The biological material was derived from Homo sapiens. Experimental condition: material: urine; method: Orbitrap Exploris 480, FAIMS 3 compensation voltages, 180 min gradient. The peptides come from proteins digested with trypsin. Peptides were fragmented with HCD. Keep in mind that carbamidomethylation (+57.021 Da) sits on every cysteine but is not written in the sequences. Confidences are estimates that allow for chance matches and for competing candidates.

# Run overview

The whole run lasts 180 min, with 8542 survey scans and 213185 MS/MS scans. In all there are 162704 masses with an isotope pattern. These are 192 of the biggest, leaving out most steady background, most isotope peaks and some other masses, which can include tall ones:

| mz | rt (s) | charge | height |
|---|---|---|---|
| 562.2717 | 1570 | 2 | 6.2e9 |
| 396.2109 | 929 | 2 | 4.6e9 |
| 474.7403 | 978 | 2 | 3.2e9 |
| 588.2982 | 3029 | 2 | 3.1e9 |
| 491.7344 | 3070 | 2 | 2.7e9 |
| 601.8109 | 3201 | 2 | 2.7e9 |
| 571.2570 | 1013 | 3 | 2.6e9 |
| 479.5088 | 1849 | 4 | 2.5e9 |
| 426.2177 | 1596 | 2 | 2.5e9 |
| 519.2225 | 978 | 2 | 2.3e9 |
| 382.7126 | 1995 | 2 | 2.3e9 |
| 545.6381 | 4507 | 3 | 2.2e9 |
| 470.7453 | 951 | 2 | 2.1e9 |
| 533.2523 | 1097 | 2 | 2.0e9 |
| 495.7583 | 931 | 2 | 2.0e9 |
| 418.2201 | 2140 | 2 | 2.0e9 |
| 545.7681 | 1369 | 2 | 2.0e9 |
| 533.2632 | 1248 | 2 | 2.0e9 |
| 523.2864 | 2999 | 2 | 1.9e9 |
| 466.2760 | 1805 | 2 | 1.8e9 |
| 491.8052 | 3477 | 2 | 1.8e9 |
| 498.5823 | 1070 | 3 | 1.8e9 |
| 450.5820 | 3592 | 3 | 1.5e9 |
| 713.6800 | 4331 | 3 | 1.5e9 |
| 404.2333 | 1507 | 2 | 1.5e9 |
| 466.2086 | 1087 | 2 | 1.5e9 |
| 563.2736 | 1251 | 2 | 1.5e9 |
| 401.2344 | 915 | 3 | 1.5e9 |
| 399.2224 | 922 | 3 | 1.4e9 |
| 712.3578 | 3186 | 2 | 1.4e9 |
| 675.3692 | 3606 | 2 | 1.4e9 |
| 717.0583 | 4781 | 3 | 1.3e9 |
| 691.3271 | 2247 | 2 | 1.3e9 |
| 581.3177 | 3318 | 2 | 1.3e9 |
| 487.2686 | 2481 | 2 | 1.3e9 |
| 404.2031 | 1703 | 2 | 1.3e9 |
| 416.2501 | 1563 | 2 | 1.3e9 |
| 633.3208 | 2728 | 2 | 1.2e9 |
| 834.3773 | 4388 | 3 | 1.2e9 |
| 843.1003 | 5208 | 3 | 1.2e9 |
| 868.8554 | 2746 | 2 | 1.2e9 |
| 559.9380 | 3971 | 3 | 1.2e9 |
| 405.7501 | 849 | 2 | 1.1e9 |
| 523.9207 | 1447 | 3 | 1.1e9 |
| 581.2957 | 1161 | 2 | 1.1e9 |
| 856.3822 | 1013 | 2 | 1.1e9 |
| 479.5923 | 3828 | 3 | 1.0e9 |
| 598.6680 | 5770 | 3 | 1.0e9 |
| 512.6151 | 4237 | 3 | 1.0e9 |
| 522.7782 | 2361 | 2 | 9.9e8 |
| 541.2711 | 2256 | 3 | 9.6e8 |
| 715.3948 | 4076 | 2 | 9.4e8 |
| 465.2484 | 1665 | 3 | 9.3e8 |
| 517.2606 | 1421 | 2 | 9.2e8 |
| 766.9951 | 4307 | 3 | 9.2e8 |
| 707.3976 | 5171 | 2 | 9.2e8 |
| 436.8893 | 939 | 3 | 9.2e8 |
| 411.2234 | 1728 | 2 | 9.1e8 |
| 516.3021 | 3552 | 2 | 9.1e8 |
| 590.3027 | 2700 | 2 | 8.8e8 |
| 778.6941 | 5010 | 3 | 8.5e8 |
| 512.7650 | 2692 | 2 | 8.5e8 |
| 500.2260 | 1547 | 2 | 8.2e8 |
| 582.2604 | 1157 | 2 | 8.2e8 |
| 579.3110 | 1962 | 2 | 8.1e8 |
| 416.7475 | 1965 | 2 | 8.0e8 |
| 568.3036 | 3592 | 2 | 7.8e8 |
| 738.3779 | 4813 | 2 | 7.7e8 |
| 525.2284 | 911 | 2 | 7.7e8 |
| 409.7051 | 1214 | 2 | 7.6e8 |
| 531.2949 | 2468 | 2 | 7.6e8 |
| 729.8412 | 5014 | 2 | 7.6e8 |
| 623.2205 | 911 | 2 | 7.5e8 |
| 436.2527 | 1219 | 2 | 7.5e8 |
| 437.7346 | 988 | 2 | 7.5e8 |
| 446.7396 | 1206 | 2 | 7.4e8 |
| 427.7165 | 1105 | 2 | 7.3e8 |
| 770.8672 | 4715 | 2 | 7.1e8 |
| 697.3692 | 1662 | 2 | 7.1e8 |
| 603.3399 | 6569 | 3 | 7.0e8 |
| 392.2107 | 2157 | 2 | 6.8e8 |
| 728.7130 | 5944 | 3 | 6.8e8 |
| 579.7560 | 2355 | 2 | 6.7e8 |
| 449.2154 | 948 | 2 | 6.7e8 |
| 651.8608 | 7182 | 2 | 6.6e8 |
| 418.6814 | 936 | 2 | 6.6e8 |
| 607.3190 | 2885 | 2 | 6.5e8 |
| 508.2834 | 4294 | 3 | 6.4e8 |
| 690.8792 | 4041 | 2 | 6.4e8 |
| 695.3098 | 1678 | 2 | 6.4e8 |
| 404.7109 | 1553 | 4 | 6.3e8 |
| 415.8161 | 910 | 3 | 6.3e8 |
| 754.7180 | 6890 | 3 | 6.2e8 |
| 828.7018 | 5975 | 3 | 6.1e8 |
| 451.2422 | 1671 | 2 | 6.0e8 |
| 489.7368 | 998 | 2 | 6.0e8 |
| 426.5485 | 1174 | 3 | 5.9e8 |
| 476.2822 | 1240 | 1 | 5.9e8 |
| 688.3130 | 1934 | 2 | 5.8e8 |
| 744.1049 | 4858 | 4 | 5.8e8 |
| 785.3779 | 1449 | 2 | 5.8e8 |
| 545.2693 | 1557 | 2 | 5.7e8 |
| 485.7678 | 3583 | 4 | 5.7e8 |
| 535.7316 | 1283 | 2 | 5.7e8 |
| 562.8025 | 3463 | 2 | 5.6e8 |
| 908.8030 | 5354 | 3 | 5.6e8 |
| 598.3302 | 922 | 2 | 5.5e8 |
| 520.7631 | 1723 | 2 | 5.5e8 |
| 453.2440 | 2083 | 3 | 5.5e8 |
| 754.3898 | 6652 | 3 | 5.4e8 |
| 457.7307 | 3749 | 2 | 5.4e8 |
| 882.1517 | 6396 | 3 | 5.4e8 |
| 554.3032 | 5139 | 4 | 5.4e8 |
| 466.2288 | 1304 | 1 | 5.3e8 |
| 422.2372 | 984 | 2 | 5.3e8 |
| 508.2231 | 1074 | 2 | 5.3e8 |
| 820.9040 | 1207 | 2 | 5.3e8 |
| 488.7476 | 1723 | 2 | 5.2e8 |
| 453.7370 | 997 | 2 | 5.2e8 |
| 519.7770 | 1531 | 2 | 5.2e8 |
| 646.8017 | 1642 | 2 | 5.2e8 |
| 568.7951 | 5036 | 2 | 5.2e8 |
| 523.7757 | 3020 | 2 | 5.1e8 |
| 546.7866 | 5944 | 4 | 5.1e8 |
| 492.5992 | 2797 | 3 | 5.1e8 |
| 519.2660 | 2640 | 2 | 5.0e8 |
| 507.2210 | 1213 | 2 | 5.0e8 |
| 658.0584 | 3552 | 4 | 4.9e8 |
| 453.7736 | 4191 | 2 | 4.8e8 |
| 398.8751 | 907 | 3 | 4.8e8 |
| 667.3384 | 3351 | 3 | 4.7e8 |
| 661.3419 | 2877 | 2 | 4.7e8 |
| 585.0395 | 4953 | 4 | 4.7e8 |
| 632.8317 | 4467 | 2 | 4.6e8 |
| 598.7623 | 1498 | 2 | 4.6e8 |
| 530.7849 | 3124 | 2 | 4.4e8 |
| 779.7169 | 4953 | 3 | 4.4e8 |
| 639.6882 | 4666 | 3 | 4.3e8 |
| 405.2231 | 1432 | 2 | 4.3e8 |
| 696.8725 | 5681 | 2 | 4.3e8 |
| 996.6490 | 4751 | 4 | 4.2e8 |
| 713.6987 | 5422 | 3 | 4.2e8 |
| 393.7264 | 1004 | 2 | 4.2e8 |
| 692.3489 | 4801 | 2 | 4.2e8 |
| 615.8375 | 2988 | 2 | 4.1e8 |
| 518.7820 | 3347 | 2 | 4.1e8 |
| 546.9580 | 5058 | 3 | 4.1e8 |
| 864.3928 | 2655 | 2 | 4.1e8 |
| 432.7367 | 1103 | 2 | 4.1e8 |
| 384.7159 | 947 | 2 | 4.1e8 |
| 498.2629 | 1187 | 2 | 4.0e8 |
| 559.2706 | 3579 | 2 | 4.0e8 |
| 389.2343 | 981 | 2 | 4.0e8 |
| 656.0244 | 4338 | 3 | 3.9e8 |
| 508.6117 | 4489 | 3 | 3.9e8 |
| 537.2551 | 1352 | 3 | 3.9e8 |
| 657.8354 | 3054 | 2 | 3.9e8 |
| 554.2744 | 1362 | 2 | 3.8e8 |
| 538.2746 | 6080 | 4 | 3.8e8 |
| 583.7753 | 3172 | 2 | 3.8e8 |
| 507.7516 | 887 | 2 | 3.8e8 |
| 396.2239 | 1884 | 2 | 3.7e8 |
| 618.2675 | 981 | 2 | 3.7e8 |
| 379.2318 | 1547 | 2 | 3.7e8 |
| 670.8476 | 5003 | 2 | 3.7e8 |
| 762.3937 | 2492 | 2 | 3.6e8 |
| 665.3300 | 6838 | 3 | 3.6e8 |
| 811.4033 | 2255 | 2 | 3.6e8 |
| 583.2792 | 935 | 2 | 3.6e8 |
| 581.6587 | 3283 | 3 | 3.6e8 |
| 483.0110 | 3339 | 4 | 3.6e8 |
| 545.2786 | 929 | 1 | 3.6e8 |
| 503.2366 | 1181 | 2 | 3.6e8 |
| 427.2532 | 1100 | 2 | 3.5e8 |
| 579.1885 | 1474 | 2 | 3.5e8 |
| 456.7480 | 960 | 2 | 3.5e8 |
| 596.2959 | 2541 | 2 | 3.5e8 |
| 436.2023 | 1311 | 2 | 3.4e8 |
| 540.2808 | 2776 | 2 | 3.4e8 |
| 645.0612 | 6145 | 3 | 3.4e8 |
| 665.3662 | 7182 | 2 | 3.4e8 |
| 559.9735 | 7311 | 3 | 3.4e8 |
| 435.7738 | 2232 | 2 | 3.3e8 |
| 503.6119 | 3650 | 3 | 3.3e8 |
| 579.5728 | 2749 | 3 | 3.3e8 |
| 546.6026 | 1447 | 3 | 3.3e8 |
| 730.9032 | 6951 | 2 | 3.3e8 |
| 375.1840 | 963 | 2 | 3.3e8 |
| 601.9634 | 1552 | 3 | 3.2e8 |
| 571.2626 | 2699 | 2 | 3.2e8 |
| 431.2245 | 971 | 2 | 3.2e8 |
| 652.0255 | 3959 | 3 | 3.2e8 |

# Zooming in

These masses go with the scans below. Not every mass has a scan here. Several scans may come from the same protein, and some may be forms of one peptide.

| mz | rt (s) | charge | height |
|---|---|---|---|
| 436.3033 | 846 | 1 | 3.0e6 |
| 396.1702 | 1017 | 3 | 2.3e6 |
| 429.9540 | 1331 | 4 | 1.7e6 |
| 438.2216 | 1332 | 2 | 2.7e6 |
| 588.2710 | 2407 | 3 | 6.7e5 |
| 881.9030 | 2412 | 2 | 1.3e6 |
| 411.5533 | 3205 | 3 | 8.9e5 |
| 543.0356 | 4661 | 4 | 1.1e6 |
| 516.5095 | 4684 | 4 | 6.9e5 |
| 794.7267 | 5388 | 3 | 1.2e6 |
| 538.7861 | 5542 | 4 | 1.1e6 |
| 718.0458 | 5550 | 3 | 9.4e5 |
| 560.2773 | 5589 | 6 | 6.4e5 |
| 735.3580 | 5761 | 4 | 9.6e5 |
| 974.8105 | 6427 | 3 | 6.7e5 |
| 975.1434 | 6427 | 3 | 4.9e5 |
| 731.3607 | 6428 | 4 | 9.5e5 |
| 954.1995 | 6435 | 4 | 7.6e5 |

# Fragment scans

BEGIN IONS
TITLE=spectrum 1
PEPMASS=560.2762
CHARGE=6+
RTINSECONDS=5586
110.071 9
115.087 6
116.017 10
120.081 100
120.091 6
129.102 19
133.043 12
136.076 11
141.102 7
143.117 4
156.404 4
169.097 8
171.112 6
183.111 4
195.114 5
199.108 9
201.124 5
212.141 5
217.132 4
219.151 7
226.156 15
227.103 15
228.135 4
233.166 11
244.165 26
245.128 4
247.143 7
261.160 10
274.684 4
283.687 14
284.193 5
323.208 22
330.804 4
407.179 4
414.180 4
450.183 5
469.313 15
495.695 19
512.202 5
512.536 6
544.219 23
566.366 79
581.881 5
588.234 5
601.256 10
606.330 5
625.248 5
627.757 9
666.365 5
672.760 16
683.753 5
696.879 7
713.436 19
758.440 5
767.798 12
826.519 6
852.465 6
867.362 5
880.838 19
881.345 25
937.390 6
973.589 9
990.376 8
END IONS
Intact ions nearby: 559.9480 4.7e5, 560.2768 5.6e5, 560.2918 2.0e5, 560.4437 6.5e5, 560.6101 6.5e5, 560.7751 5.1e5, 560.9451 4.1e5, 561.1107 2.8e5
Peptide: SCDTPPPCPRCPAPELLGGPSVFLFPPKPK with a potassium ion in place of a proton (+37.956 Da) (unlocalised), about even
Peak identities:
120.081,immonium F
129.102,y1-H2O
133.043,immonium C(cam)
141.102,internal PA-CO
143.117,internal LG-CO
169.097,internal PA
171.112,internal LG
195.114,internal PP
199.108,internal TP
219.151,internal VF-CO
226.156,y2-H2O
227.103,internal PE
228.135,internal LGG
233.166,internal FL-CO
244.165,y2
245.128,internal FP
247.143,internal VF
261.160,internal FL
283.687,y5(2+)
323.208,internal PPK
469.313,y4
566.366,y5
713.436,y6
826.519,y7
880.838,b15(2+)
881.345,b15(2+) M+1
973.589,y8

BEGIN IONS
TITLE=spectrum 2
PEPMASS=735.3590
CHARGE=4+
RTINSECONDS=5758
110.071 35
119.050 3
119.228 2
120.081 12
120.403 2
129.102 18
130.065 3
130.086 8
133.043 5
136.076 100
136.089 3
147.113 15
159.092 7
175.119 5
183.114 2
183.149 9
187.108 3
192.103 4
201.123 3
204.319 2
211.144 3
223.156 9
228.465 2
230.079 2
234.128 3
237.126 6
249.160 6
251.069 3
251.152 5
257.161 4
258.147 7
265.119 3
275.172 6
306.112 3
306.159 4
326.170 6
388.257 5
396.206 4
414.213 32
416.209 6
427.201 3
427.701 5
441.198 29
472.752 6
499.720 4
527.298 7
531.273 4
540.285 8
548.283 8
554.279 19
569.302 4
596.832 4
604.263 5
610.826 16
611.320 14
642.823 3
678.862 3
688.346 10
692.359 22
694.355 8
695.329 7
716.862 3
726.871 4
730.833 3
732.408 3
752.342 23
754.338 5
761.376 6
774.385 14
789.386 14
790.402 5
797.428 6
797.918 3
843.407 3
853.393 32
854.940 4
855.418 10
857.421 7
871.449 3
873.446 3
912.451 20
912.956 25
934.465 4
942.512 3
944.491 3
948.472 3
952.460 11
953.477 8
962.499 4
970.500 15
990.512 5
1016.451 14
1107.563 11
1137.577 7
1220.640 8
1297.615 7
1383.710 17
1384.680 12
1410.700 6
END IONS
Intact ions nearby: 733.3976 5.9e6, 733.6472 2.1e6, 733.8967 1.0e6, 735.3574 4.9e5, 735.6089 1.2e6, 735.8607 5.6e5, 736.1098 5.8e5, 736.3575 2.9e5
Peptide: LYHITDQVHLYPIDDVYTGM(ox)CLQK, almost certain
Peak identities:
110.071,immonium H
129.102,y1-H2O
130.086,y1-NH3
133.043,immonium C(cam)
136.076,immonium Y
147.113,y1
183.149,internal PI-CO
211.144,internal PI
223.156,internal HI-CO
237.126,internal YT-CO
249.160,a2
251.152,internal HI
257.161,y2-H2O
258.147,y2-NH3
265.119,internal YT
275.172,y2
306.112,internal TGM(ox)
326.170,internal PID
388.257,y3
396.206,b3-H2O
414.213,b3
427.201,y7(2+)
427.701,b7-NH3(2+)
441.198,internal PIDD
499.720,y8-H2O(2+)
527.298,b4
548.283,y4
554.279,b9(2+)
610.826,b10(2+)
688.346,y6-CH4SO
692.359,b11(2+)
695.329,y5
752.342,y6
797.428,b13(2+)
853.393,y7
854.940,b14(2+)
912.451,b15(2+)
912.956,b15(2+) M+1
942.512,a8
952.460,y8-CH4SO
953.477,b8-NH3
970.500,b8
1016.451,y8
1107.563,b9
1220.640,b10
1383.710,b11

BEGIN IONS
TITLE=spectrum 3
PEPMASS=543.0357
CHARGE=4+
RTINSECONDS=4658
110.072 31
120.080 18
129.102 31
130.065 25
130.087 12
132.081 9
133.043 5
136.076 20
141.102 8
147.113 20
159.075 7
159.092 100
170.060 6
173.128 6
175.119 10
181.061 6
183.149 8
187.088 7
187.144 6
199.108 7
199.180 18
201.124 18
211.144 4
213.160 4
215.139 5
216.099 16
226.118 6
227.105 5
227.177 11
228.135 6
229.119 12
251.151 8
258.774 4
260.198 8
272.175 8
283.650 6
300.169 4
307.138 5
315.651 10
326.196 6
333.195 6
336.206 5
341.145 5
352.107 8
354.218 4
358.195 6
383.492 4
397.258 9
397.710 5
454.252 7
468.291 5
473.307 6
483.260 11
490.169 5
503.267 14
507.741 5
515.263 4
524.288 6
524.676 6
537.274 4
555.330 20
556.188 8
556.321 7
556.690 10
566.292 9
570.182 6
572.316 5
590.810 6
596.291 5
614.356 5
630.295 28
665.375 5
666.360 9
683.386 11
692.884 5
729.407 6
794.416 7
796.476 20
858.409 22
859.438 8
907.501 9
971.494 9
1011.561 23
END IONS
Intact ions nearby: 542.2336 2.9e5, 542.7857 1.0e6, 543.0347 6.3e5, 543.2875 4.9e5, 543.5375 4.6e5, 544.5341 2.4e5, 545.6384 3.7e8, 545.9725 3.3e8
Peptide: KPQEM(ox)IDIWSQLQSAHLK with an M+1 precursor, almost certain
Peak identities:
110.072,immonium H
129.102,y1-H2O
130.087,y1-NH3
147.113,y1
159.075,internal SA
159.092,immonium W
201.124,internal ID-CO
216.099,internal SQ
226.118,internal PQ
229.119,internal ID
251.151,internal HL
260.198,y2
307.138,b5-NH3(2+)
315.651,b5(2+)
333.195,y6-H2O(2+)
336.206,b3-H2O
354.218,b3
397.258,y3
454.252,y8-NH3(2+)
468.291,y4
483.260,b4
515.263,internal IWSQ
555.330,y5
590.810,y10-NH3(2+)
630.295,b5
665.375,y6-H2O
666.360,y6-NH3
683.386,y6
796.476,y7
858.409,b7
907.501,y8-NH3
971.494,b8
1011.561,y9

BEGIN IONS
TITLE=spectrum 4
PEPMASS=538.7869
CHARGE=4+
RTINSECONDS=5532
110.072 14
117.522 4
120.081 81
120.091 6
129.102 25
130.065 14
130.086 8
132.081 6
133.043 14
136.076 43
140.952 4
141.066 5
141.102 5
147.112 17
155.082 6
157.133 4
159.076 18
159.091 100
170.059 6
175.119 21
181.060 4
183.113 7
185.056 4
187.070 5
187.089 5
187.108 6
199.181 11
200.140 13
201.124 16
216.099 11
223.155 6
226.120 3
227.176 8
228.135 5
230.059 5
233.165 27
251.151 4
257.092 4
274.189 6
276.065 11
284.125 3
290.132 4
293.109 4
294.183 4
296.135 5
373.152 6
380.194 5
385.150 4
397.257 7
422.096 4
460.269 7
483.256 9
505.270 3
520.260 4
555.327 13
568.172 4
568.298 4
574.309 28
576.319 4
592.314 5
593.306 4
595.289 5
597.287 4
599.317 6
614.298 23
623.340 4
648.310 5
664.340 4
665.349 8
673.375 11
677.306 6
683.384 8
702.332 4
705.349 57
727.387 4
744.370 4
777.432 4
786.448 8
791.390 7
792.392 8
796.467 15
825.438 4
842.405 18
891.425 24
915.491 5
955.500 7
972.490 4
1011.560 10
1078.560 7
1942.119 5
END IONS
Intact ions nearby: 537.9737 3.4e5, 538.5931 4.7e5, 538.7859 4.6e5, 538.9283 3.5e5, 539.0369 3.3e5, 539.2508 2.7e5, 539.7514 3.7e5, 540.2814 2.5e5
Peptide: KPQEMIDIWSQLQSAHLK, almost certain
Peak identities:
110.072,immonium H
129.102,y1-H2O
130.086,y1-NH3
147.112,y1
159.091,immonium W
296.135,internal SAH
397.257,y3
483.256,b4
555.327,y5
599.317,y10(2+)
614.298,b5
683.384,y6
727.387,b6
796.467,y7
842.405,b7
955.500,b8
1011.560,y9

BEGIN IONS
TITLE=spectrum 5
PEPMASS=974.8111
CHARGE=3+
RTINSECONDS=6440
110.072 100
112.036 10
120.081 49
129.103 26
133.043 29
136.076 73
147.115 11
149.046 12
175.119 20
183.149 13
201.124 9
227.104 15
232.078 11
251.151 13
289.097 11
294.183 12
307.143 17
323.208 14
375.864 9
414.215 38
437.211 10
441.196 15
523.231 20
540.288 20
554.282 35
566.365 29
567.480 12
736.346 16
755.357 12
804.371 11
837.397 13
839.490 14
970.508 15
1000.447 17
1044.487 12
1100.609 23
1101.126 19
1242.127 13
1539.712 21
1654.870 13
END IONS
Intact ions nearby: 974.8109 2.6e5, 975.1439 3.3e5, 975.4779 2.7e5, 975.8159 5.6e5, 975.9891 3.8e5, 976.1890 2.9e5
Compared with scan 2, the neutral mass is about 16.00 Da lighter. The peaks in common include scan 2's b3, b8, b9(2+) and y1. Shifted by that mass: scan 2's y6 to 736.346, y7 to 837.397, y8 to 1000.447.
Peptide: LYHITDQVHLYPIDDVYTGMCLQK, highly likely
Peak identities:
110.072,immonium H
129.103,y1-H2O
133.043,immonium C(cam)
136.076,immonium Y
147.115,y1
251.151,internal HI
414.215,b3
441.196,internal PIDD
554.282,b9(2+)
736.346,y6
837.397,y7
970.508,b8
1000.447,y8
1539.712,y13

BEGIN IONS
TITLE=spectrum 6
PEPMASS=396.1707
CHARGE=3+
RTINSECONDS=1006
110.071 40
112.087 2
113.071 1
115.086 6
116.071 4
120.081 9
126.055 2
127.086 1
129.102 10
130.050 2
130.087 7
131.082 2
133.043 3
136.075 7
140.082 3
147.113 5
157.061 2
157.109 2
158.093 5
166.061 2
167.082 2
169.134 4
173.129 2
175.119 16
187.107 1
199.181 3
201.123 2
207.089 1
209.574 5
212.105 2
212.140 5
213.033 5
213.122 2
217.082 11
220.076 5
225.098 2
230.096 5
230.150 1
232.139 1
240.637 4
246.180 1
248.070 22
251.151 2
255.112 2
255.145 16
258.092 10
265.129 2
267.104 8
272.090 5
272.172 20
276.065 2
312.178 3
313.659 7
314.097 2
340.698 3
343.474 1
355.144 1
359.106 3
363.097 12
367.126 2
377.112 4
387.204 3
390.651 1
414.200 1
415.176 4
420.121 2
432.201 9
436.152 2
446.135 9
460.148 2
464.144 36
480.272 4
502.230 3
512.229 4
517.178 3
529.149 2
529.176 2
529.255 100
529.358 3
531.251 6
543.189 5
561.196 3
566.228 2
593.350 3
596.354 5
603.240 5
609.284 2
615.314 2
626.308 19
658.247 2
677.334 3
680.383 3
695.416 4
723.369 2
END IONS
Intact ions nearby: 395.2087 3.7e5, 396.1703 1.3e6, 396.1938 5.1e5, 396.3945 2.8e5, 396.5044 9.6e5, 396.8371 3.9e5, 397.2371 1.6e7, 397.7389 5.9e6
Peptide: SCDTPPPCPR, almost certain
Peak identities:
112.087,immonium R-NH3
133.043,immonium C(cam)
157.109,y1-H2O
158.093,y1-NH3
175.119,y1
217.082,internal DT
220.076,a2
230.096,internal PC-CO
248.070,b2
255.145,y2-NH3
258.092,internal PC
265.129,y4(2+)
272.172,y2
276.065,internal CD
313.659,y5(2+)
355.144,internal PPC
363.097,b3
377.112,internal CDT
415.176,y3-NH3
432.201,y3
436.152,a4
446.135,b4-H2O
464.144,b4
512.229,y4-NH3
529.255,y4
543.189,b5-H2O
561.196,b5
609.284,y5-NH3
626.308,y5
658.247,b6

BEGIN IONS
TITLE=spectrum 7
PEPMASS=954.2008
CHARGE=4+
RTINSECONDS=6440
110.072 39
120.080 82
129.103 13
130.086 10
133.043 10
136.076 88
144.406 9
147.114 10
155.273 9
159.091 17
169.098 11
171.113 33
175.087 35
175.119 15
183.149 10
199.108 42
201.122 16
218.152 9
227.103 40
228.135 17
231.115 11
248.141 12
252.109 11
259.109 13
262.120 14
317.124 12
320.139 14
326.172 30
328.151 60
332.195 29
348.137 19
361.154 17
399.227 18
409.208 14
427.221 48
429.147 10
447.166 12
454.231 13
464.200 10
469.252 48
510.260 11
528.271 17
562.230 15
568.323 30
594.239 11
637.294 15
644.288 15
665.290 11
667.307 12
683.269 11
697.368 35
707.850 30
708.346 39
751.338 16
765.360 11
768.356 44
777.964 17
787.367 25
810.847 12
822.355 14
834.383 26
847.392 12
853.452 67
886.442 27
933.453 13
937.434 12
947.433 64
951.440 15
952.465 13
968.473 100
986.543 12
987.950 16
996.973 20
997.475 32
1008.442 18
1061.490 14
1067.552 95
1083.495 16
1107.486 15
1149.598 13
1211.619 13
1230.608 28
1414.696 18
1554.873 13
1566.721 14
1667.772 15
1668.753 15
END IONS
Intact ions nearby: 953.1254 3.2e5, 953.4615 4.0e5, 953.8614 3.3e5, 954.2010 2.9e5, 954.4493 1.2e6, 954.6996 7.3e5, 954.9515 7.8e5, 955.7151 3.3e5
Peptide: TPEVTCVVVDVSHEDPEVQ(deam)FKWYVDGVEVHNAK with an M+1 precursor, highly likely
Peak identities:
110.072,immonium H
120.080,immonium F
129.103,y1-H2O
130.086,y1-NH3
133.043,immonium C(cam)
136.076,immonium Y
147.114,y1
159.091,immonium W
171.113,a2
199.108,b2
201.122,y2-NH3
218.152,y2
227.103,internal PE
252.109,internal HN
326.172,internal PEV
328.151,b3
332.195,y3
361.154,internal VTC
399.227,a4
409.208,b4-H2O
427.221,b4
469.252,y4
510.260,b5-H2O
528.271,b5
568.323,y5
697.368,y6
787.367,b7
834.383,b15(2+)
853.452,y8
886.442,b8
947.433,b17(2+)
968.473,y9
987.950,b18-H2O(2+)
996.973,b18(2+)
997.475,b18(2+) M+1
1061.490,b19(2+)
1067.552,y10
1230.608,y11
1667.772,b15

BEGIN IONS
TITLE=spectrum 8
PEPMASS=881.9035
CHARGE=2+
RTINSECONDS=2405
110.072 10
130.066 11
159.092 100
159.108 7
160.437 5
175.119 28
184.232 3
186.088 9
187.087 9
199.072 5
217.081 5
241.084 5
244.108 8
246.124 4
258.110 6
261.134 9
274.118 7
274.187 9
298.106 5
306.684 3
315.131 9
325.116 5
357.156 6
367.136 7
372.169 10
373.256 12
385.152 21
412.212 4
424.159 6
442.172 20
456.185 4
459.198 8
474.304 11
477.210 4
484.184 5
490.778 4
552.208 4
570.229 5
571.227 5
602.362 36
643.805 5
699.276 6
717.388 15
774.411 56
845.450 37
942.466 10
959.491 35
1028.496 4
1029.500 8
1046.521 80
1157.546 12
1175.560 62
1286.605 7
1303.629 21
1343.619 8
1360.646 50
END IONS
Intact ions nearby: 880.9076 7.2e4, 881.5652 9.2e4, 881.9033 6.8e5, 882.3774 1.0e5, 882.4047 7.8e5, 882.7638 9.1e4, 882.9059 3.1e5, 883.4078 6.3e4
Peptide: ESWGQESNAGN(deam)QTVVR, almost certain
Peak identities:
159.092,immonium W
175.119,y1
186.088,internal GQ
199.072,b2-H2O
217.081,b2
244.108,internal WG
246.124,internal SW-CO
258.110,internal QE
274.118,internal SW
274.187,y2
315.131,internal GQE
372.169,internal WGQ
373.256,y3
385.152,b3-H2O
442.172,b4-H2O
459.198,internal SWGQ
474.304,y4
570.229,b5-H2O
602.362,y5
643.805,y12-NH3(2+)
699.276,b6-H2O
717.388,y6
774.411,y7
845.450,y8
942.466,y9-NH3
959.491,y9
1029.500,y10-NH3
1046.521,y10
1157.546,y11-H2O
1175.560,y11
1286.605,y12-NH3
1303.629,y12
1343.619,y13-NH3
1360.646,y13

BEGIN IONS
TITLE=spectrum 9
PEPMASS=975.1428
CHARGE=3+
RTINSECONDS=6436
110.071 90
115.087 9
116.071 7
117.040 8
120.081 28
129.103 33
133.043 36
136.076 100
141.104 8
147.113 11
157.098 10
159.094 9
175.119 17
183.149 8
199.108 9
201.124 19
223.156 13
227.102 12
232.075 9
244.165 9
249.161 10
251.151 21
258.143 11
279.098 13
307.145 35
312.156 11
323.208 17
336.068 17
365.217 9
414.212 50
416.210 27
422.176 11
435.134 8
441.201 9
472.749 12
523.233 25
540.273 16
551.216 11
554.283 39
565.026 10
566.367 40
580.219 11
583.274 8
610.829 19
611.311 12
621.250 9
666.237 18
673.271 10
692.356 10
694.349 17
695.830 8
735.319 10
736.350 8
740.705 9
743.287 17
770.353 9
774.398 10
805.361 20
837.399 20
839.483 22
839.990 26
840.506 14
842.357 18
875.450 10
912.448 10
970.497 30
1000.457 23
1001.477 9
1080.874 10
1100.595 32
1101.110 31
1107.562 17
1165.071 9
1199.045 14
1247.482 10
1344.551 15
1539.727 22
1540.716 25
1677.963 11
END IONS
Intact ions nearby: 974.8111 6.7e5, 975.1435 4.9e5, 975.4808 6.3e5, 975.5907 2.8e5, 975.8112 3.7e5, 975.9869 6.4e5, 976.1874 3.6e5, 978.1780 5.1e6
Peptide: LYHITDQVHLYPIDDVYTGMCLQK with an M+1 precursor, highly likely
Peak identities:
110.071,immonium H
129.103,y1-H2O
133.043,immonium C(cam)
136.076,immonium Y
147.113,y1
249.161,a2
258.143,y2-NH3
414.212,b3
441.201,internal PIDD
554.283,b9(2+)
610.829,b10(2+)
692.356,b11(2+)
736.350,y6
770.353,y13(2+)
837.399,y7
912.448,b15(2+)
970.497,b8
1000.457,y8
1107.562,b9
1539.727,y13

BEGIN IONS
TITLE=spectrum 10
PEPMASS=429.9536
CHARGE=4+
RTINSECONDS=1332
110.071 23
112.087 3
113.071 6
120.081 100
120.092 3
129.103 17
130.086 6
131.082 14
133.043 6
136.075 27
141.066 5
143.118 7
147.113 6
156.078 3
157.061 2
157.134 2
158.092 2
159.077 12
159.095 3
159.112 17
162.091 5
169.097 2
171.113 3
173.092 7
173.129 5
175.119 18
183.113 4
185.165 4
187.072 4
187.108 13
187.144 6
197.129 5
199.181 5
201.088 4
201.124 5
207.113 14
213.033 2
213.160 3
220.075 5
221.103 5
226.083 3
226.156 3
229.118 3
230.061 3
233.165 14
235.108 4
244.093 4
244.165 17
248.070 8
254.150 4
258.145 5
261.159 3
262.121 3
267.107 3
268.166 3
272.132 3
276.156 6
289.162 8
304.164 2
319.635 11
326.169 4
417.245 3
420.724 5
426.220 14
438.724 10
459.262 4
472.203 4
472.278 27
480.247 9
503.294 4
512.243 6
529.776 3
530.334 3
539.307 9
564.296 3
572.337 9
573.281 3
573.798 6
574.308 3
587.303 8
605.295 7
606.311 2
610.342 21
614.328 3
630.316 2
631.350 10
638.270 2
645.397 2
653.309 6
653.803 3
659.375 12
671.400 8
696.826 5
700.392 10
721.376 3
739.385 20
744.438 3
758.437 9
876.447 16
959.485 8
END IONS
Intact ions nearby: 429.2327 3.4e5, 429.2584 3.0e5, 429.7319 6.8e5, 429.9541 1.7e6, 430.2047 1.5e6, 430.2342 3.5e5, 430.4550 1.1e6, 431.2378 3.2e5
Peptide: IFSCSVM(ox)HEALHNR, almost certain
Peak identities:
110.071,immonium H
112.087,immonium R-NH3
120.081,immonium F
133.043,immonium C(cam)
158.092,y1-NH3
175.119,y1
233.165,a2
261.159,b2
272.132,y2-NH3
289.162,y2
426.220,y3
438.724,y7(2+)
480.247,y8-CH4SO(2+)
512.243,y8(2+)
539.307,y4
605.295,y10(2+)
610.342,y5
721.376,y6-H2O
739.385,y6
876.447,y7
959.485,y8-CH4SO

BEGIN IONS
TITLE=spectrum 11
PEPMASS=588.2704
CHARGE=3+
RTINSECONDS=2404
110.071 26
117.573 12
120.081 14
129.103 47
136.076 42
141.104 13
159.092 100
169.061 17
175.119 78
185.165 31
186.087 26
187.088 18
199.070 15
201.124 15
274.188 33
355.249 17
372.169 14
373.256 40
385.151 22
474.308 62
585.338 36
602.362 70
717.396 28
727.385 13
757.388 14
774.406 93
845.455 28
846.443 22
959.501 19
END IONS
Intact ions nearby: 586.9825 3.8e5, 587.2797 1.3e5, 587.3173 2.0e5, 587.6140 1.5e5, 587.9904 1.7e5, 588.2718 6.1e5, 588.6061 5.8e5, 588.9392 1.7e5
Same neutral mass as scan 8, at another charge and at about the same time. Recurring here: scan 8's y2, y3, y4, y5, y6, y7, y8 and y9.
Peptide: ESWGQESNAGN(deam)QTVVR, almost certain
Peak identities:
159.092,immonium W
175.119,y1
186.087,internal GQ
199.070,b2-H2O
201.124,internal TV
274.188,y2
355.249,y3-H2O
372.169,internal WGQ
373.256,y3
385.151,b3-H2O
474.308,y4
585.338,y5-NH3
602.362,y5
717.396,y6
757.388,y7-NH3
774.406,y7
845.455,y8
959.501,y9

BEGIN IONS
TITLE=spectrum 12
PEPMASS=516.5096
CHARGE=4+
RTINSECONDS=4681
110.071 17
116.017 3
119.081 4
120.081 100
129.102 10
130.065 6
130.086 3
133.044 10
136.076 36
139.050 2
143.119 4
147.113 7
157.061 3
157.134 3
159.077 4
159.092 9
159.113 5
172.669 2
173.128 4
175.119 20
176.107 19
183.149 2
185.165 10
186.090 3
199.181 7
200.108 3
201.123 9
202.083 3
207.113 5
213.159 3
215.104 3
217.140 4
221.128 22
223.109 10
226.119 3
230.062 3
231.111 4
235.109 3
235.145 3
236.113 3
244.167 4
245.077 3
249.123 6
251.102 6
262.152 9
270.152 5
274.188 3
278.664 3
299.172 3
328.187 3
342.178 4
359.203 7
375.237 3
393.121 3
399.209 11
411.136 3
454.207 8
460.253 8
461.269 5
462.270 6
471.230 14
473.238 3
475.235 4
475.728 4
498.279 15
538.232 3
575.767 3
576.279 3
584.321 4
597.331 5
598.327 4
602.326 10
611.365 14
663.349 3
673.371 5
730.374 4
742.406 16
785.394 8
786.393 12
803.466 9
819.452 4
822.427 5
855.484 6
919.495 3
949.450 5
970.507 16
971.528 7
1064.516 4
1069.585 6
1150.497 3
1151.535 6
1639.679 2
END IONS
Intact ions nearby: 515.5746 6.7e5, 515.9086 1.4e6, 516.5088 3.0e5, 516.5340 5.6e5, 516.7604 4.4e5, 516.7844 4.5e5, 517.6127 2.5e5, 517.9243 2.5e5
Peptide: NKNNICSYVDLMLVHSR, almost certain
Peak identities:
110.071,immonium H
133.044,immonium C(cam)
136.076,immonium Y
175.119,y1
200.108,y3(2+)
226.119,b2-NH3
262.152,y2
328.187,internal VDL
342.178,internal NNI
393.121,internal CSY-H2O
399.209,y3
411.136,internal CSY
454.207,b4-NH3
471.230,b4
498.279,y4
584.321,b5
611.365,y5
742.406,y6
855.484,y7
970.507,y8
1069.585,y9

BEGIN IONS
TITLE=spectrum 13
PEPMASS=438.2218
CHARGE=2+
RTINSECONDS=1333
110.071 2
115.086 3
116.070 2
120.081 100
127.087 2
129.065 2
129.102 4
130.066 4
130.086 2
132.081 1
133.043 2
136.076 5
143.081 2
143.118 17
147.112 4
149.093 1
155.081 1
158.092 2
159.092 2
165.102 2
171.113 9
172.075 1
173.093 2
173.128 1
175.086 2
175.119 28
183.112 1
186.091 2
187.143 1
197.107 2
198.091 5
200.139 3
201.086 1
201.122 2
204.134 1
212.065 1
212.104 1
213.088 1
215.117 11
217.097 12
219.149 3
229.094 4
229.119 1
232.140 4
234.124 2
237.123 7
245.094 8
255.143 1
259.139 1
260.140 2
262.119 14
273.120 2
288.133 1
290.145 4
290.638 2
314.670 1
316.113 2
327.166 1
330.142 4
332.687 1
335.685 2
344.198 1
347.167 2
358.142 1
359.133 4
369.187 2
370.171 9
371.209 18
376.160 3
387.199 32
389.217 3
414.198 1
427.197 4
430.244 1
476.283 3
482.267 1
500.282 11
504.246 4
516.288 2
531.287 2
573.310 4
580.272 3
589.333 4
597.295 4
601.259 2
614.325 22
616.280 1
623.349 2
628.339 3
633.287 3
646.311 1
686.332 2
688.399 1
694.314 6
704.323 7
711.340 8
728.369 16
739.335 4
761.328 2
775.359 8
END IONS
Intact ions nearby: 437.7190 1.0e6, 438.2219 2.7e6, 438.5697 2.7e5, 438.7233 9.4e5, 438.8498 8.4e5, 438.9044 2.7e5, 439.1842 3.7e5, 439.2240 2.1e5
Peptide: FNNLPDR, almost certain
Peak identities:
120.081,immonium F
158.092,y1-NH3
175.119,y1
213.088,internal PD
229.094,internal NN
234.124,a2
245.094,b2-NH3
262.119,b2
273.120,y2-NH3
290.145,y2
359.133,b3-NH3
369.187,y3-H2O
370.171,y3-NH3
376.160,b3
387.199,y3
482.267,y4-H2O
500.282,y4
597.295,y5-NH3
614.325,y5
711.340,y6-NH3
728.369,y6

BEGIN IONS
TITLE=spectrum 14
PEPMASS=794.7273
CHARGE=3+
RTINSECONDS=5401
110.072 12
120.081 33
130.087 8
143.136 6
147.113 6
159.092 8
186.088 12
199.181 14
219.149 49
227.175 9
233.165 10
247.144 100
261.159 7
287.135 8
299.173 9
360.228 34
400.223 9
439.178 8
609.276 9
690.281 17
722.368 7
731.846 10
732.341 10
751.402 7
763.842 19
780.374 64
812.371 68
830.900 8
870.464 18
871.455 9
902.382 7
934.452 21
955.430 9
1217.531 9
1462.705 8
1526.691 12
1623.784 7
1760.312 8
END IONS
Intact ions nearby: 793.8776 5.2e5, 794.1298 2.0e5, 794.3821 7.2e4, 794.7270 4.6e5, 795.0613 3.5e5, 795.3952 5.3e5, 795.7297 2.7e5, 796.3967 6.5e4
Peptide: VFLLGQTPPEDNHPDLSDM(ox)LK, highly likely
Peak identities:
110.072,immonium H
120.081,immonium F
130.087,y1-NH3
147.113,y1
186.088,internal GQ
199.181,internal LL-CO
219.149,a2
227.175,internal LL
233.165,internal FL-CO
247.144,b2
261.159,internal FL
287.135,internal GQT
299.173,internal LGQ
360.228,b3
690.281,internal PPEDNH
722.368,y6
731.846,y13-CH4SO(2+)
763.842,y13(2+)
780.374,y14-CH4SO(2+)
812.371,y14(2+)
830.900,b15(2+)
934.452,y8
955.430,y17(2+)
1526.691,y13

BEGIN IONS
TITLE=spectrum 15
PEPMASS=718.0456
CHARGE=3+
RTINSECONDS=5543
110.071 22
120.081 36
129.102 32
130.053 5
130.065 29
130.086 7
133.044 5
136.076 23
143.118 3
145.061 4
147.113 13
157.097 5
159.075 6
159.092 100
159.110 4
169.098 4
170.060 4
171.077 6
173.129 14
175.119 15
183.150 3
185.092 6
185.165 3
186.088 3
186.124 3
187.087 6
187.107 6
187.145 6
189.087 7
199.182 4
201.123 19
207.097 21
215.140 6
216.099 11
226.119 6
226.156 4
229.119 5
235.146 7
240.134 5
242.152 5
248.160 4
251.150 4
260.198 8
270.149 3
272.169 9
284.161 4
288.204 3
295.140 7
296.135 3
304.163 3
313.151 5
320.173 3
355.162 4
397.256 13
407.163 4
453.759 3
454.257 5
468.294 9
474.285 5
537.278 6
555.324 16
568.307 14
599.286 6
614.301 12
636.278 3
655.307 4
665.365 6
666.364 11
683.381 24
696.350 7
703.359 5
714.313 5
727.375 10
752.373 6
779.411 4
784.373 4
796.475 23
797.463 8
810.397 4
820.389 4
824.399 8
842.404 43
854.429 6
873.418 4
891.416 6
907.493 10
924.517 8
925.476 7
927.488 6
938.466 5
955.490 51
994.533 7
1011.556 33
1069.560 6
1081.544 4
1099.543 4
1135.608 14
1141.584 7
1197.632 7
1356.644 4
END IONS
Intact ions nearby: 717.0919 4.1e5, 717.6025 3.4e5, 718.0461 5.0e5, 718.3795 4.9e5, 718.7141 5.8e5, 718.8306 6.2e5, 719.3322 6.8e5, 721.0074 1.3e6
The same neutral mass as scan 4, in a different charge state and at about the same time. Shared peaks include that scan's b7, b8, y1, y3, y5, y6, y7 and y9.
Peptide: KPQEMIDIWSQLQSAHLK, almost certain
Peak identities:
110.071,immonium H
129.102,y1-H2O
130.086,y1-NH3
147.113,y1
159.075,internal SA
159.092,immonium W
169.098,b3-NH3(2+)
201.123,internal ID-CO
216.099,internal SQ
226.119,internal PQ
226.156,b2
229.119,internal ID
242.152,internal QL
251.150,internal HL
260.198,y2
296.135,internal SAH
355.162,internal PQE
397.256,y3
453.759,y8-H2O(2+)
454.257,y8-NH3(2+)
468.294,y4
555.324,y5
599.286,internal PQEMI
614.301,b5
665.365,y6-H2O
666.364,y6-NH3
683.381,y6
714.313,internal PQEMID
727.375,b6
796.475,y7
824.399,b7-H2O
842.404,b7
907.493,y8-NH3
924.517,y8
938.466,b8-NH3
955.490,b8
994.533,y9-NH3
1011.556,y9
1141.584,b9
1197.632,y10
1356.644,b11

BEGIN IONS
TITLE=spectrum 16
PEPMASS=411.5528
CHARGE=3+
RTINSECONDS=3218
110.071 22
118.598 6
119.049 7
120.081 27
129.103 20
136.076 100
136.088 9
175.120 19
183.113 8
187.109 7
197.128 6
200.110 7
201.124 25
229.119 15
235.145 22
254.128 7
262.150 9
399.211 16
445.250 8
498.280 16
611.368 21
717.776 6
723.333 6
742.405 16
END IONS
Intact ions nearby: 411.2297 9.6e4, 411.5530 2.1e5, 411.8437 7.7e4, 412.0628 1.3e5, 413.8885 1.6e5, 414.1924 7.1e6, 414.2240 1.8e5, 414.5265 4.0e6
Against scan 12, this peptide measures about 830.37 Da lighter. Shared peaks include that scan's y1, y2, y3, y3(2+), y4, y5 and y6.
Peptide: YVDLMLVHSR, almost certain
Peak identities:
110.071,immonium H
136.076,immonium Y
175.120,y1
200.110,y3(2+)
201.124,internal DL-CO
229.119,internal DL
235.145,a2
262.150,y2
399.211,y3
498.280,y4
611.368,y5
742.405,y6

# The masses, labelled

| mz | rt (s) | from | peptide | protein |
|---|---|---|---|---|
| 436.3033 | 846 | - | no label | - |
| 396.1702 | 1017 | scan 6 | SCDTPPPCPR | IGHG3 |
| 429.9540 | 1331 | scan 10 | IFSCSVM(ox)HEALHNR | IGHG3 |
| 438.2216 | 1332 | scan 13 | FNNLPDR | B3GNT2 |
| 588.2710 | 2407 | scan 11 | ESWGQESNAGN(deam)QTVVR | B3GNT2 |
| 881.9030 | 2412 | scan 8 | ESWGQESNAGN(deam)QTVVR | B3GNT2 |
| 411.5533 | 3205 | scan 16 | YVDLMLVHSR | B3GNT2 |
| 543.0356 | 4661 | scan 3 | KPQEM(ox)IDIWSQLQSAHLK with an M+1 precursor | B3GNT2 |
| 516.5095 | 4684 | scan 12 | NKNNICSYVDLMLVHSR | B3GNT2 |
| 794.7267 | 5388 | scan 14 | VFLLGQTPPEDNHPDLSDM(ox)LK | B3GNT2 |
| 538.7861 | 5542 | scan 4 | KPQEMIDIWSQLQSAHLK | B3GNT2 |
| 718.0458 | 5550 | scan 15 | KPQEMIDIWSQLQSAHLK | B3GNT2 |
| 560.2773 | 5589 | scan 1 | SCDTPPPCPRCPAPELLGGPSVFLFPPKPK with a potassium ion in place of a proton (+37.956 Da) (unlocalised) (only a guess) | IGHG3, if the peptide is right |
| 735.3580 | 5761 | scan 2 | LYHITDQVHLYPIDDVYTGM(ox)CLQK | B3GNT2 |
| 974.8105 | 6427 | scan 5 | LYHITDQVHLYPIDDVYTGMCLQK | B3GNT2 |
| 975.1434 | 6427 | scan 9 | LYHITDQVHLYPIDDVYTGMCLQK with an M+1 precursor | B3GNT2 |
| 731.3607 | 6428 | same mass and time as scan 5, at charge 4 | LYHITDQVHLYPIDDVYTGMCLQK | B3GNT2 |
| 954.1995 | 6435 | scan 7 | TPEVTCVVVDVSHEDPEVQ(deam)FKWYVDGVEVHNAK with an M+1 precursor | IGHG3 |

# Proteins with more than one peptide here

- Scans 2, 3, 4, 5, 8, 9, 11, 12, 13, 14, 15 and 16: 7 peptides of N-acetyllactosaminide beta-1,3-N-acetylglucosaminyltransferase 2 (B3GNT2, Q9NY97). These scans cover residues 109-115, 163-199, 319-342 and 362-396 of its 397 residues.
- Scans 6, 7 and 10: 3 peptides of Immunoglobulin heavy constant gamma 3 (IGHG3, P01860). These scans cover residues 119-128, 186-218 and 352-365 of its 446 residues. Scan 1 may belong here too.